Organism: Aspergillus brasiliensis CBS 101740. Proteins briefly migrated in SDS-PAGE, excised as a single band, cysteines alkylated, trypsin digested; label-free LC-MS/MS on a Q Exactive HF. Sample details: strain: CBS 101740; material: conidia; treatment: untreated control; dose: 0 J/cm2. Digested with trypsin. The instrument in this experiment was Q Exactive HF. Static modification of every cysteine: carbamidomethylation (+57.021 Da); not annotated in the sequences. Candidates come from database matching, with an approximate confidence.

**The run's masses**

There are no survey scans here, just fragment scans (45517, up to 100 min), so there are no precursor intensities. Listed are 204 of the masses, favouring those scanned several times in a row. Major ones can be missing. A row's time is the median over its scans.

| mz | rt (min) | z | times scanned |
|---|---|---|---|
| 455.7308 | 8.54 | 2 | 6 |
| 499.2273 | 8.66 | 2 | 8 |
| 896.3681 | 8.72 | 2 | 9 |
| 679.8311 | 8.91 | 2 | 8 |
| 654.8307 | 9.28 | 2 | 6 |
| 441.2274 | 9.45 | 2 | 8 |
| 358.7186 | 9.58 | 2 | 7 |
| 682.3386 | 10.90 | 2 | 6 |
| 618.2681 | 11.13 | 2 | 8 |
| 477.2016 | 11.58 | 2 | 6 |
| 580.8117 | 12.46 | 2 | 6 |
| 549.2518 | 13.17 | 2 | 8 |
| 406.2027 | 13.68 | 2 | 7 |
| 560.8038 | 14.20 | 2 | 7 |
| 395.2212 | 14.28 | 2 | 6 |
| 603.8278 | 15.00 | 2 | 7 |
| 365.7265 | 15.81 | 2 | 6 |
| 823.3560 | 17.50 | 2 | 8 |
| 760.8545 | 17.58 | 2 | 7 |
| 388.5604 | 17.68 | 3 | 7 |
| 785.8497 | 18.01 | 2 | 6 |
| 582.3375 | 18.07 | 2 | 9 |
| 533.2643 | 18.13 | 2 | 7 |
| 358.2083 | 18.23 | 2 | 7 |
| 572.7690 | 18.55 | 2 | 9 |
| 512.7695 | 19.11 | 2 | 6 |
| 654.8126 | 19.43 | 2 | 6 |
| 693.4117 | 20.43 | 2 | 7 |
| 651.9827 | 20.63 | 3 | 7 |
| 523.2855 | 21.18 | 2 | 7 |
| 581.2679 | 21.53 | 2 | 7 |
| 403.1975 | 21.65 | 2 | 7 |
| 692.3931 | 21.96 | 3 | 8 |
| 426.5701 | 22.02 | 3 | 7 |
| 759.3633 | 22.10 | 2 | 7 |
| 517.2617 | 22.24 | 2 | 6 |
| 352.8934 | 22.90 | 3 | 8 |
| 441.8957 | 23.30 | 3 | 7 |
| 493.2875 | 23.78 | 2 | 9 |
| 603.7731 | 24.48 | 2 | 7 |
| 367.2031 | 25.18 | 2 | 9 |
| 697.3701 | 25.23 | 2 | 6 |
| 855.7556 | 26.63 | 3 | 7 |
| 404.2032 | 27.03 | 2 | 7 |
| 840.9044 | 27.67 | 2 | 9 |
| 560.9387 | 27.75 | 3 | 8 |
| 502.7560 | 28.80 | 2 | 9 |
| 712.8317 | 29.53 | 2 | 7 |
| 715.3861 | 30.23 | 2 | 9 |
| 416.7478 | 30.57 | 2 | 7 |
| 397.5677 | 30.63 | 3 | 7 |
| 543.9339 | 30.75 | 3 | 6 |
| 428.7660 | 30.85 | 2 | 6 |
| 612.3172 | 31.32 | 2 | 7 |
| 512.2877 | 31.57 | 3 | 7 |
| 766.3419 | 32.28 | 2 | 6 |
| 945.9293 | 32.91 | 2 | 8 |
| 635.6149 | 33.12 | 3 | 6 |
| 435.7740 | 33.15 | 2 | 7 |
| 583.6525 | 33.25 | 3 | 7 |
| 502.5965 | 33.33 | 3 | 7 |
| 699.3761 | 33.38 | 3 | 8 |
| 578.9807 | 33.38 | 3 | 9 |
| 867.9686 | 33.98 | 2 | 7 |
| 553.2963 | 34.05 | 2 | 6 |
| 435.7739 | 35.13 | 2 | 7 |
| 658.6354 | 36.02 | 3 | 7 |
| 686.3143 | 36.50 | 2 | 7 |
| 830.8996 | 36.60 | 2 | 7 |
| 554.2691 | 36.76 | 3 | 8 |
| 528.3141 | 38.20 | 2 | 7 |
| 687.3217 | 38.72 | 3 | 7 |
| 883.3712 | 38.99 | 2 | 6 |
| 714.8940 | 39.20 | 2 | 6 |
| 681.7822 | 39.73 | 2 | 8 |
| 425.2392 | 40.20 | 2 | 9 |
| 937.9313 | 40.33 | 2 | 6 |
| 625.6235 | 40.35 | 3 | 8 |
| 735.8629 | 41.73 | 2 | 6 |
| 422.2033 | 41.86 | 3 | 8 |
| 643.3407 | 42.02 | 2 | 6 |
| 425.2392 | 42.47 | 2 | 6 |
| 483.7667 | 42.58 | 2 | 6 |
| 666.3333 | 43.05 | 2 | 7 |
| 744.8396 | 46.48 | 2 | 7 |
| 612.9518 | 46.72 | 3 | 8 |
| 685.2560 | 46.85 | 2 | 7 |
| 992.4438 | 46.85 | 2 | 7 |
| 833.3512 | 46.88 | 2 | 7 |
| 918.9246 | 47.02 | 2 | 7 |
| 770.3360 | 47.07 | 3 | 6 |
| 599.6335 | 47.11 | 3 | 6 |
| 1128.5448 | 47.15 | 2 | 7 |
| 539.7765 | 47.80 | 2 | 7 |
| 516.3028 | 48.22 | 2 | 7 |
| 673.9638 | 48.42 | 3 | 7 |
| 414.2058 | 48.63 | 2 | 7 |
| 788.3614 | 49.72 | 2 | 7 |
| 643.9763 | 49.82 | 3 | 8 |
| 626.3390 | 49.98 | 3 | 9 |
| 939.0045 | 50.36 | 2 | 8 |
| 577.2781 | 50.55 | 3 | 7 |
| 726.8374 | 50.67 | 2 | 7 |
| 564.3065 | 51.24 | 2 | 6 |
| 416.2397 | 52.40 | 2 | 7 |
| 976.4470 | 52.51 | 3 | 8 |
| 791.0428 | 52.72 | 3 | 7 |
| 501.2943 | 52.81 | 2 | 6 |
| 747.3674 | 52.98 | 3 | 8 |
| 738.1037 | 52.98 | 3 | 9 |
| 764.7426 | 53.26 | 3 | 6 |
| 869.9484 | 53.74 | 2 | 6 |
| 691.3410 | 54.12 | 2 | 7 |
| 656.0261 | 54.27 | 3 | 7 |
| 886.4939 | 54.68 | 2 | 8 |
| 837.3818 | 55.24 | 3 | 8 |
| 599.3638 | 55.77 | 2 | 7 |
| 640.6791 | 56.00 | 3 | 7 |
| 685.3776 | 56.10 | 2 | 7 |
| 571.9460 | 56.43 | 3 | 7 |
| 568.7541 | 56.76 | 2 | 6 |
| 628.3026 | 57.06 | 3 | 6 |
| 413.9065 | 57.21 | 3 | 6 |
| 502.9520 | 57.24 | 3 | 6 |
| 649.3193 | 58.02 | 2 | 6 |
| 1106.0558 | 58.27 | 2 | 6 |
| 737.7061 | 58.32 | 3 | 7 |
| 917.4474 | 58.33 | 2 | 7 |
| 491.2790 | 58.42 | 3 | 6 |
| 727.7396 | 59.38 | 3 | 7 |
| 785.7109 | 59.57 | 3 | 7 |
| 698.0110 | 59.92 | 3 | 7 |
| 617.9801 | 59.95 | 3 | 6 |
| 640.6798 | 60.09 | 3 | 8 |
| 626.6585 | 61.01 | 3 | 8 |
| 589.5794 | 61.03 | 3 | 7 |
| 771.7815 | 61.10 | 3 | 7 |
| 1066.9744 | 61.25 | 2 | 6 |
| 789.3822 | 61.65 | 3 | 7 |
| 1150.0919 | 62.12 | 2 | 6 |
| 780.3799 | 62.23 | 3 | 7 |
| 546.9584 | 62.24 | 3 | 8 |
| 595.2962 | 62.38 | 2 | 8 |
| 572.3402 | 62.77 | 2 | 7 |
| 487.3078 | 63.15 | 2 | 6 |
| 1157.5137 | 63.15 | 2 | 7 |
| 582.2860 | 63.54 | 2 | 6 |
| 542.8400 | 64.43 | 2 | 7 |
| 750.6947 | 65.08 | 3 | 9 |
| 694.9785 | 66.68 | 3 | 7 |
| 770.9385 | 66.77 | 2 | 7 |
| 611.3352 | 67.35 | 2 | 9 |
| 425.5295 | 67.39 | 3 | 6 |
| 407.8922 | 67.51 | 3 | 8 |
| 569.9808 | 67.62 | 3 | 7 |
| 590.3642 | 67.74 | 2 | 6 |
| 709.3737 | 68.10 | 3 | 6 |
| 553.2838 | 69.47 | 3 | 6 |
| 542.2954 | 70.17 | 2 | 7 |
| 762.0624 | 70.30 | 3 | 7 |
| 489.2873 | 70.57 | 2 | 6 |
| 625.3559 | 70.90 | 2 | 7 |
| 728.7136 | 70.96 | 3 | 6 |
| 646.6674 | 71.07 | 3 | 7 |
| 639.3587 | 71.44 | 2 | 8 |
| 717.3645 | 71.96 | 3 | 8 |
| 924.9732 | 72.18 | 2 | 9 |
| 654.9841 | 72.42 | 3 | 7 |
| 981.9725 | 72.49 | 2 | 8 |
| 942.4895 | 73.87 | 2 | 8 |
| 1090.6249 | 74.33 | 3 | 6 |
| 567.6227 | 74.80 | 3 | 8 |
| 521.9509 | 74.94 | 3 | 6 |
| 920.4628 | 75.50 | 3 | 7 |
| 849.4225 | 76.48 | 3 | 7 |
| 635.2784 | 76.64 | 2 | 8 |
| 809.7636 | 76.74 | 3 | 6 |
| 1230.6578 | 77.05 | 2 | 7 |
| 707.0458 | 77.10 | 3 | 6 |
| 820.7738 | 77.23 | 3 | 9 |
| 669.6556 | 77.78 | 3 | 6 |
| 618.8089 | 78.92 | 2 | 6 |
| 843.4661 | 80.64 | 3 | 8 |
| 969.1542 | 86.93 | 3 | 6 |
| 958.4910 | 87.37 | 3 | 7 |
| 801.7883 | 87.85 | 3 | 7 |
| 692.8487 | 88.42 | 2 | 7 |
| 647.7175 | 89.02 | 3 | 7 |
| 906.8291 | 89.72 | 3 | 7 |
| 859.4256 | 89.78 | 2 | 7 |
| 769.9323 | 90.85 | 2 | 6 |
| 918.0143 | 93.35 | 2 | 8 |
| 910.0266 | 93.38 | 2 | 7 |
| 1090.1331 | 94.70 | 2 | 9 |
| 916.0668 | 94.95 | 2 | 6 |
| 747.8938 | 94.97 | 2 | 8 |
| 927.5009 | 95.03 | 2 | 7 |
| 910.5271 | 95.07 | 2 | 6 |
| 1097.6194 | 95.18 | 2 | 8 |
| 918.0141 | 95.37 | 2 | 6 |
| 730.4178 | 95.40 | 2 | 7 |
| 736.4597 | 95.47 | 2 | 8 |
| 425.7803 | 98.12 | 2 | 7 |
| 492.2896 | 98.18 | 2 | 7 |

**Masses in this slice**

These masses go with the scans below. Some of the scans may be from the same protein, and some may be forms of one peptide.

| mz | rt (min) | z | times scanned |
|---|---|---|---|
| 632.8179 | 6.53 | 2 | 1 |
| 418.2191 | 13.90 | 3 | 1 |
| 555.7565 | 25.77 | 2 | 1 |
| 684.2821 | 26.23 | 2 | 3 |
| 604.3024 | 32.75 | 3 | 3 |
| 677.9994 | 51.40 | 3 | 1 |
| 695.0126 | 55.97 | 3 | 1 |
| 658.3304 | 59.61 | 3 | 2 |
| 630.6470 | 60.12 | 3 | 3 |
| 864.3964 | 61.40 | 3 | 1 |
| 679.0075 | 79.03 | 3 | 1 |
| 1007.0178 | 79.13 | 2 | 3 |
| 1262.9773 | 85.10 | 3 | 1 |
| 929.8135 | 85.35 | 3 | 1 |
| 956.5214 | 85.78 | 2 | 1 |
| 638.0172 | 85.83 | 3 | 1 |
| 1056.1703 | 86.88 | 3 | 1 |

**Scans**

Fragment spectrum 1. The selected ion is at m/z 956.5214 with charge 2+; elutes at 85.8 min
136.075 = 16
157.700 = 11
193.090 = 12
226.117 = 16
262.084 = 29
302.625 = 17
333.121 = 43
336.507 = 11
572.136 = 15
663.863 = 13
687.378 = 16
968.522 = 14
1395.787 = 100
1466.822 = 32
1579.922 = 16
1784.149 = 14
Marked peaks:
  262.084 b2
  333.121 b3
  687.378 y7
  1395.787 y14
  1466.822 y15
  1579.922 y16
Best hit: M[+15.9949]NAIAPNLTALVGDLVGAR
Estimated confidence: 90%
Other possibilities: none found

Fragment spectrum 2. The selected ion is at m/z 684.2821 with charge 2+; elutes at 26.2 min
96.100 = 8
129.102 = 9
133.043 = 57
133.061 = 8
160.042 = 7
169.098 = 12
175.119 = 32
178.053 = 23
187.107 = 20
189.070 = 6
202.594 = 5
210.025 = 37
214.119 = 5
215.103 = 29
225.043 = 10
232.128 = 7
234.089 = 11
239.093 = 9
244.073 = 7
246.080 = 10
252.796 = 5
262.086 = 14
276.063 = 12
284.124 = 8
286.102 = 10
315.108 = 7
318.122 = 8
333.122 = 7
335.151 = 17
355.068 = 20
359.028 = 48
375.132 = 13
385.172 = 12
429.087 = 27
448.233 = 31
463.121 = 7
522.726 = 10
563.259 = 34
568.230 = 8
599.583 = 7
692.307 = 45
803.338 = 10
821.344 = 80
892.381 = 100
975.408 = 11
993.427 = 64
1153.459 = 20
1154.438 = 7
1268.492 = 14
Marked peaks:
  133.043 immonium C(cam)
  175.119 y1
  187.107 a2
  215.103 b2
  234.089 int(CT-CO)
  244.073 int(CT-H2O)
  262.086 int(CT)
  276.063 int(DC)
  318.122 y2-NH3
  333.122 int(CTA)
  335.151 y2
  375.132 b3
  448.233 y3
  563.259 y4
  568.230 y9-H2O^2+
  692.307 y5
  803.338 y6-H2O
  821.344 y6
  892.381 y7
  993.427 y8
  1153.459 y9
  1268.492 y10
Best hit: VDCTAEEDLCR
Estimated confidence: 99%
Other possibilities: none found

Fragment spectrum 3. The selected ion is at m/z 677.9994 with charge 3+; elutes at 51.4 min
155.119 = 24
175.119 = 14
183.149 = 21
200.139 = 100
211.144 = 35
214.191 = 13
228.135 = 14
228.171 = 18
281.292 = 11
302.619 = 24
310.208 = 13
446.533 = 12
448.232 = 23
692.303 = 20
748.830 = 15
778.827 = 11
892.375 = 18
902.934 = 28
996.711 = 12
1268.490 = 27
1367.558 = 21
Relative to scan 2, the neutral mass is about 664.43 Da heavier. Shared peaks include scan 2's y1, y3, y5, y7 and y10.
Marked peaks:
  175.119 y1
  183.149 int(IP-CO)
  200.139 a2
  211.144 int(IP)
  228.135 b2
  228.171 int(VK)
  448.232 y3
  692.303 y5
  892.375 y7
  902.934 y15^2+
  1268.490 y10
  1367.558 y11
Best hit: NIPLVKVDCTAEEDLCR
Estimated confidence: 90%
Other possibilities: none found

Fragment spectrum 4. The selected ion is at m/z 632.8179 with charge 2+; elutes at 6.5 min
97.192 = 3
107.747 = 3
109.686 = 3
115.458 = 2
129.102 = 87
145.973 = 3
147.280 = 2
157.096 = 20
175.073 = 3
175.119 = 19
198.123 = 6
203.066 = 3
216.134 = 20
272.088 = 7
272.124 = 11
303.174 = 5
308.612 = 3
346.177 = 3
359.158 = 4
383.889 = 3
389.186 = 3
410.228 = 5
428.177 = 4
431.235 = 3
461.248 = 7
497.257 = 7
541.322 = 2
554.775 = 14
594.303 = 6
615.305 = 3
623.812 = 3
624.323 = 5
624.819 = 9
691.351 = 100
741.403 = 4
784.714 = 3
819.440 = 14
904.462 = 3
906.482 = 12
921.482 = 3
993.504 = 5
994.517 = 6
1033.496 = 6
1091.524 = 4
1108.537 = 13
Marked peaks:
  129.102 a2
  157.096 b2
  175.073 int(SS)
  175.119 y1
  198.123 int(SK-H2O)
  203.066 int(DS)
  216.134 int(SK)
  272.124 b3
  303.174 y3
  346.177 y6^2+
  359.158 b4
  410.228 y7^2+
  428.177 b5-H2O
  431.235 y4
  497.257 y9^2+
  554.775 y10^2+
  594.303 y5
  623.812 precursor-H2O^2+
  691.351 y6
  819.440 y7
  906.482 y8
  993.504 y9
  1091.524 y10-NH3
  1108.537 y10
Best hit: GVDSSKPYQGAR
Estimated confidence: 99%
Other possibilities: none found

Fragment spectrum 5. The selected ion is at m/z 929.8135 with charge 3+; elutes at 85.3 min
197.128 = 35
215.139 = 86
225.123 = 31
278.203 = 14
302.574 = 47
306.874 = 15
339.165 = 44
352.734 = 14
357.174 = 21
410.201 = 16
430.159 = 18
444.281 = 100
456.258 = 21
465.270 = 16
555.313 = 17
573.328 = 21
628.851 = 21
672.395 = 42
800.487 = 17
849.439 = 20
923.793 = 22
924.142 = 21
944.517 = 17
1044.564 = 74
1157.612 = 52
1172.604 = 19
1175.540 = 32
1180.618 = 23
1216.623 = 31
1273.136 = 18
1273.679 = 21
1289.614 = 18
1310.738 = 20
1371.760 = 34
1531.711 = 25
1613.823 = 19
Marked peaks:
  215.139 a2
  225.123 b2-H2O
  339.165 b3-H2O
  357.174 b3
  410.201 b4-H2O
  430.159 int(NADE)
  444.281 y4
  456.258 y8-H2O^2+
  465.270 y8^2+
  555.313 y5-H2O
  573.328 y5
  628.851 y11^2+
  672.395 y6
  800.487 y7
  924.142 precursor-NH3^3+
  944.517 y16^2+
  1044.564 y9
  1172.604 b20^2+
  1175.540 b10
  1180.618 y20^2+
  1273.136 y22^2+
  1371.760 y12
  1531.711 b13
Best hit: ELNADEVEKFIQDVLDEKVEPSIK
Estimated confidence: 99%
Other possibilities: none found

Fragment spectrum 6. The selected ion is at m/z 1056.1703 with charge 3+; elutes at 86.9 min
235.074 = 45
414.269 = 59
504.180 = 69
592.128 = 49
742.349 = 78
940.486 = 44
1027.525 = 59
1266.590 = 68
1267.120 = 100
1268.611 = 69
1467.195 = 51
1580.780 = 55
Marked peaks:
  235.074 b2
  742.349 y6
  940.486 y8
  1268.611 y11
Best hit: SM[+15.9949]GTEISQEDLEHIQALAEQVVGFAEYR
Estimated confidence: 60%
Other possibilities: none found

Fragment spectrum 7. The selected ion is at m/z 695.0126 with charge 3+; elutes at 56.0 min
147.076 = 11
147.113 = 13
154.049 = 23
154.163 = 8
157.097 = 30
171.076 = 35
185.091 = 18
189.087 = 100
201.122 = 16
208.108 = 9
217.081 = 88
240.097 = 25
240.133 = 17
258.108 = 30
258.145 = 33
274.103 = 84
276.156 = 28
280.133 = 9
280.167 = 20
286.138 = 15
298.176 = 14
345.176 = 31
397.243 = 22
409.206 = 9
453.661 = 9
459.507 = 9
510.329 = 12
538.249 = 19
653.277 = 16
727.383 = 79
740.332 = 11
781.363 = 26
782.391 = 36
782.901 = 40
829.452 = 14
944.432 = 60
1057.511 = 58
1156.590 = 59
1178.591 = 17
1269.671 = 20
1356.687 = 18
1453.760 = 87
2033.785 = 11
Marked peaks:
  147.113 y1
  157.097 int(GV)
  185.091 int(PS)
  189.087 a2
  201.122 int(SI)
  217.081 b2
  240.097 int(EQ-H2O)
  258.108 int(EQ)
  258.145 y2-H2O
  274.103 b3
  276.156 y2
  280.167 int(PSI-H2O)
  286.138 int(EGV)
  298.176 int(PSI)
  397.243 int(PSIV)
  510.329 int(PSIVL)
  538.249 y4
  653.277 y5
  727.383 y12^2+
  781.363 y6
  782.391 y13-H2O^2+
  782.901 y13-NH3^2+
  944.432 y7
  1057.511 y8
  1156.590 y9
  1269.671 y10
  1356.687 y11
  1453.760 y12
Best hit: SEGVEQPSIVLYKDFDEK
Estimated confidence: 99%
Other possibilities: none found

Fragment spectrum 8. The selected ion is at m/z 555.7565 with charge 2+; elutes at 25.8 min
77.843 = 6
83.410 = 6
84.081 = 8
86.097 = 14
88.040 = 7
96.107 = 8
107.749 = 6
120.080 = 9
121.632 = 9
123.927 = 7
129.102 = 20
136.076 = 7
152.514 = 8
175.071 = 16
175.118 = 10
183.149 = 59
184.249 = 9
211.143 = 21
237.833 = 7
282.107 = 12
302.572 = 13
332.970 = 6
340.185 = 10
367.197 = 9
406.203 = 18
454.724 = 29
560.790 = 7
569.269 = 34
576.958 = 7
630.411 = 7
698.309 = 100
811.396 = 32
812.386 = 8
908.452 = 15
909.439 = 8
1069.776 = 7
Marked peaks:
  86.097 immonium L/I
  88.040 a1
  136.076 immonium Y
  175.071 a2
  175.118 y1
  183.149 int(PI-CO)
  211.143 int(PI)
  282.107 b3-H2O
  340.185 int(PIE)
  406.203 y4
  454.724 y8^2+
  569.269 y5
  698.309 y6
  811.396 y7
  908.452 y8
Best hit: DSPIEYSGSR
Estimated confidence: 99%
Other possibilities: none found

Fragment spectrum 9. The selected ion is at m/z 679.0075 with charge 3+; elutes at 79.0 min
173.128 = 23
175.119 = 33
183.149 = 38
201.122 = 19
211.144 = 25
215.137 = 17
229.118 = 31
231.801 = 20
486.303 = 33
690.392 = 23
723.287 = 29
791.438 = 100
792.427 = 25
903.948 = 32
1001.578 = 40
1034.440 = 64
Marked peaks:
  175.119 y1
  183.149 int(PI-CO)
  201.122 a2
  211.144 int(PI)
  215.137 int(IT)
  229.118 b2
  486.303 y4
  690.392 y6
  723.287 b7
  791.438 y7
  903.948 y17^2+
  1001.578 y9
  1034.440 b10
Best hit: IDATANDVPDPITGFPTLR plus a sodium ion in place of a proton (+21.982 Da), site not determined
Estimated confidence: 40%
Other possibilities: none found

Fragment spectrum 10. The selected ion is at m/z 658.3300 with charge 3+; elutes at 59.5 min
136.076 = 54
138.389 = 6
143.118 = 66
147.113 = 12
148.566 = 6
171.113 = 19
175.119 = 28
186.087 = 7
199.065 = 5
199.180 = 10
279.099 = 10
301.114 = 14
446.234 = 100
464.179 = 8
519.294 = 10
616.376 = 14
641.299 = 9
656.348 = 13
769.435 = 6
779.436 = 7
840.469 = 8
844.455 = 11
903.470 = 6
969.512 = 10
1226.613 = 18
Marked peaks:
  136.076 immonium Y
  143.118 a2
  147.113 y1
  171.113 b2
  186.087 int(GQ)
  279.099 int(YD)
  301.114 int(DGQ)
  464.179 int(YDGQ)
  519.294 y4
  656.348 y5
  769.435 y6
  840.469 y7
  969.512 y8
  1226.613 y10
Best hit: AVYDGQIEQEAIHSWVK
Estimated confidence: 99%
Other possibilities: none found

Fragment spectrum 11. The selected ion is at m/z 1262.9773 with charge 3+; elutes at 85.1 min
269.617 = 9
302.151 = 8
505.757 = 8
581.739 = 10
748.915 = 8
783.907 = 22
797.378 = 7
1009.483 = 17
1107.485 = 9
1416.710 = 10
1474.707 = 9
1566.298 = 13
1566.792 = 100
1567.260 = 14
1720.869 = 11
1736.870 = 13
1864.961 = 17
Marked peaks:
  783.907 y13^2+
  1009.483 y8
  1416.710 y26^2+
  1566.298 y29^2+
  1566.792 y13
  1720.869 y32^2+
  1864.961 y17
Best hit: SASTPLVGEIGPETYSGYIGAGIPLAYIFAETKEER
Estimated confidence: 60%
Other possibilities: none found

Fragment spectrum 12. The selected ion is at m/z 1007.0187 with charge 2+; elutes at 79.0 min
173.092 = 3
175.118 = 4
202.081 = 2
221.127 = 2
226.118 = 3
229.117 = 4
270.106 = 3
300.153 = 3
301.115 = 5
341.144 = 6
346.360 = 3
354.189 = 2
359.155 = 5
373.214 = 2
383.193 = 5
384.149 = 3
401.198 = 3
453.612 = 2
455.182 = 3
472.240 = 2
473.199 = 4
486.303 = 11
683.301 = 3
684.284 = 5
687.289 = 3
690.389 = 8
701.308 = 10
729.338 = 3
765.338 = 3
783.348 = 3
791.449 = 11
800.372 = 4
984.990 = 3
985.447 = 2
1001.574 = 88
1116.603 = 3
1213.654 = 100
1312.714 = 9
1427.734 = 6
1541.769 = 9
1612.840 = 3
Marked peaks:
  173.092 int(AT)
  175.118 y1
  229.117 b2
  300.153 b3
  301.115 int(AND)
  359.155 int(DATA)
  383.193 b4-H2O
  401.198 b4
  472.240 b5
  486.303 y4
  683.301 b7-H2O
  684.284 b7-NH3
  690.389 y6
  701.308 b7
  783.348 b8-NH3
  791.449 y7
  800.372 b8
  1001.574 y9
  1116.603 y10
  1213.654 y11
  1312.714 y12
  1427.734 y13
  1541.769 y14
  1612.840 y15
Best hit: IDATANDVPDPITGFPTLR
Estimated confidence: 99%
Other possibilities: none found

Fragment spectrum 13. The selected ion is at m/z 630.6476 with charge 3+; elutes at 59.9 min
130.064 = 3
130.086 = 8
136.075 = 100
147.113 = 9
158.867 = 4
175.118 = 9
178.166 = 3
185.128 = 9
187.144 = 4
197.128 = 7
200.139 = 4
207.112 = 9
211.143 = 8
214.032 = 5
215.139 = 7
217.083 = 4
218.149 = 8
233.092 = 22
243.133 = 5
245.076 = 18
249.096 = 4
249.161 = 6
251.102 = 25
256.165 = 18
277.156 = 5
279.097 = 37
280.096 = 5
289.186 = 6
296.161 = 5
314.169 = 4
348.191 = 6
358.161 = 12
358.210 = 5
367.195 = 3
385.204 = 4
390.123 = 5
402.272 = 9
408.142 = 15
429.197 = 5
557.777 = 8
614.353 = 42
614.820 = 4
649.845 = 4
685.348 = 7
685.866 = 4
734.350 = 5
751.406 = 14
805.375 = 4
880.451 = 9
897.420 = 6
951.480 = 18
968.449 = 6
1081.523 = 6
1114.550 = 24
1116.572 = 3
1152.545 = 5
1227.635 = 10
Marked peaks:
  130.086 y1-NH3
  136.075 immonium Y
  147.113 y1
  185.128 int(LA)
  200.139 y2-H2O
  215.139 int(EL-CO)
  217.083 int(DE-CO)
  218.149 y2
  243.133 int(EL)
  245.076 int(DE)
  249.161 int(LY-CO)
  251.102 a2
  256.165 int(LAA)
  277.156 int(LY)
  279.097 b2
  289.186 y3
  296.161 int(ELA-H2O)
  314.169 int(ELA)
  348.191 int(ALY)
  358.161 int(DEL)
  385.204 int(ELAA)
  390.123 b3-H2O
  402.272 y4
  408.142 b3
  429.197 int(DELA)
  557.777 y10^2+
  614.353 y6
  649.845 y12^2+
  685.348 y13^2+
  751.406 y7
  880.451 y8
  951.480 y9
  1114.550 y10
  1227.635 y11
Best hit: YDELAALYAEHPDLAAK
Estimated confidence: 99%
Other possibilities: none found

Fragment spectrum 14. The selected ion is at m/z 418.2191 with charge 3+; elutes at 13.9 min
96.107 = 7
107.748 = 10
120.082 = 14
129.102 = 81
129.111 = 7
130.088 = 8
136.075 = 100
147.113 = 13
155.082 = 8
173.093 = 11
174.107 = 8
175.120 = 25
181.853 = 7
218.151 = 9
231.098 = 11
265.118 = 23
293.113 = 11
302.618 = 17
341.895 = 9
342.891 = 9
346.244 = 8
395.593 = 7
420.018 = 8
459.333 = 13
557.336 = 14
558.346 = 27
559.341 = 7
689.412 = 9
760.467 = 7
Marked peaks:
  129.102 y1-H2O
  130.088 y1-NH3
  136.075 immonium Y
  147.113 y1
  155.082 int(AT-H2O)
  173.093 int(AT)
  218.151 y2
  231.098 int(TE)
  265.118 a2
  293.113 b2
  346.244 y3
  459.333 y4
  689.412 y6
  760.467 y7
Best hit: YEEAATELKAK
Estimated confidence: 99%
Other possibilities: none found

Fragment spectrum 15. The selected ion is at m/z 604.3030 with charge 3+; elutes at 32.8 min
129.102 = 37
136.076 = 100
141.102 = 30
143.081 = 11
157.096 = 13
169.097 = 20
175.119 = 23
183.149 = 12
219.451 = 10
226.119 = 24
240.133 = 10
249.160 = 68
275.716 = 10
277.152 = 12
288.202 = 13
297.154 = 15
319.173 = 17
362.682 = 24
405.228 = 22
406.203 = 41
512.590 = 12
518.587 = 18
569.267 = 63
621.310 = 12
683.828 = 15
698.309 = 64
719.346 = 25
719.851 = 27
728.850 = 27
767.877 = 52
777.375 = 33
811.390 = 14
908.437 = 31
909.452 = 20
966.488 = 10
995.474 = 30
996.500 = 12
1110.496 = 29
Compared with scan 8, this peptide measures about 700.39 Da heavier. The peaks in common include scan 8's y1, y4, y5, y6, y7 and y8.
Marked peaks:
  136.076 immonium Y
  141.102 int(PA-CO)
  169.097 int(PA)
  175.119 y1
  226.119 int(PAG)
  249.160 a2
  277.152 b2
  297.154 int(PAGA)
  319.173 y3
  406.203 y4
  569.267 y5
  683.828 y13^2+
  698.309 y6
  719.346 y14^2+
  719.851 y14^2+ 13C
  767.877 y15^2+
  811.390 y7
  908.437 y8
  995.474 y9
  1110.496 y10
Best hit: LYPAGAKDSPIEYSGSR
Estimated confidence: 99%
Other possibilities: none found

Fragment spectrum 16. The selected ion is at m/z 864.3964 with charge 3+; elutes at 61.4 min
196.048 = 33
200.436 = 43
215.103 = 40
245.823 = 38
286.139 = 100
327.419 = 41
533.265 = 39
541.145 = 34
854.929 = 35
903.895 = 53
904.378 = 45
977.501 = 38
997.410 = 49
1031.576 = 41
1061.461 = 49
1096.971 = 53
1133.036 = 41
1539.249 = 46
Marked peaks:
  215.103 b2
  286.139 b3
  533.265 y5
  903.895 y17^2+
  997.410 b9-H2O
  1061.461 y19^2+
  1096.971 y20^2+
Best hit: VDALAEWDDDATEEDKAALGTEAR
Estimated confidence: 90%
Other possibilities: none found

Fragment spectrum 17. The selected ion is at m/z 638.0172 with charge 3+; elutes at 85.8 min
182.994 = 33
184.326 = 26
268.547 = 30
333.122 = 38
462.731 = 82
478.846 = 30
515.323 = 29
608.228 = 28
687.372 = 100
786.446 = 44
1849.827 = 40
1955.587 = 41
Marked peaks:
  333.122 b3
  515.323 y5
  687.372 y7
  786.446 y8
Best hit: M[+15.9949]NAIAPNLTALVGDLVGAR
Estimated confidence: 60%
Other possibilities: none found

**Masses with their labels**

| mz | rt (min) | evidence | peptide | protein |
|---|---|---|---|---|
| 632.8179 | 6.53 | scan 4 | GVDSSKPYQGAR | Protein disulfide-isomerase (A0A1L9UUR7) |
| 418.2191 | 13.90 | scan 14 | YEEAATELKAK | Protein disulfide-isomerase (A0A1L9UUR7) |
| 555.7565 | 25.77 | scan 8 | DSPIEYSGSR | Protein disulfide-isomerase (A0A1L9UUR7) |
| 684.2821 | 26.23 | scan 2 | VDCTAEEDLCR | Protein disulfide-isomerase (A0A1L9UUR7) |
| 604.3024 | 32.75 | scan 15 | LYPAGAKDSPIEYSGSR | Protein disulfide-isomerase (A0A1L9UUR7) |
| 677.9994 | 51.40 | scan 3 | NIPLVKVDCTAEEDLCR | Protein disulfide-isomerase (A0A1L9UUR7) |
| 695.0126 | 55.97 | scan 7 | SEGVEQPSIVLYKDFDEK | Protein disulfide-isomerase (A0A1L9UUR7) |
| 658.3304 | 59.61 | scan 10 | AVYDGQIEQEAIHSWVK | Protein disulfide-isomerase (A0A1L9UUR7) |
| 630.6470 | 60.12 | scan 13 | YDELAALYAEHPDLAAK | Protein disulfide-isomerase (A0A1L9UUR7) |
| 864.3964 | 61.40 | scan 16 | VDALAEWDDDATEEDKAALGTEAR | Nucleolar protein 58 (A0A1L9UW21) |
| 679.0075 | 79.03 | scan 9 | IDATANDVPDPITGFPTLR with a sodium ion in place of a proton (+21.982 Da) (unlocalised) (only a guess) | Protein disulfide-isomerase (A0A1L9UUR7), if the peptide is right |
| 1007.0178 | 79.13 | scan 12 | IDATANDVPDPITGFPTLR | Protein disulfide-isomerase (A0A1L9UUR7) |
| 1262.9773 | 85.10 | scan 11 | SASTPLVGEIGPETYSGYIGAGIPLAYIFAETKEER (uncertain) | Protein disulfide-isomerase (A0A1L9UUR7), if the peptide is right |
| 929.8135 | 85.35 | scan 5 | ELNADEVEKFIQDVLDEKVEPSIK | Protein disulfide-isomerase (A0A1L9UUR7) |
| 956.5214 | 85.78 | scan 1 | M[+15.9949]NAIAPNLTALVGDLVGAR | Nucleolar protein 58 (A0A1L9UW21) |
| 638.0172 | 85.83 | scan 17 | M[+15.9949]NAIAPNLTALVGDLVGAR (uncertain) | Nucleolar protein 58 (A0A1L9UW21), if the peptide is right |
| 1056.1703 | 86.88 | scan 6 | SM[+15.9949]GTEISQEDLEHIQALAEQVVGFAEYR (uncertain) | Nucleolar protein 58 (A0A1L9UW21), if the peptide is right |

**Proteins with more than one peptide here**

- Scans 1 and 16: 2 peptides of Nucleolar protein 58 (ASPBRDRAFT_116204, A0A1L9UW21). These scans cover residues 282-300 and 375-398 of its 581 residues. Scans 6 and 17 may belong here too.
- Scans 2, 3, 4, 5, 7, 8, 10, 12, 13, 14 and 15: 11 peptides of Protein disulfide-isomerase (ASPBRDRAFT_191653, A0A1L9UUR7). These scans cover residues 64-91, 106-117, 192-209, 211-227, 326-349, 399-415 and 421-456 of its 515 residues. Scans 9 and 11 may belong here too.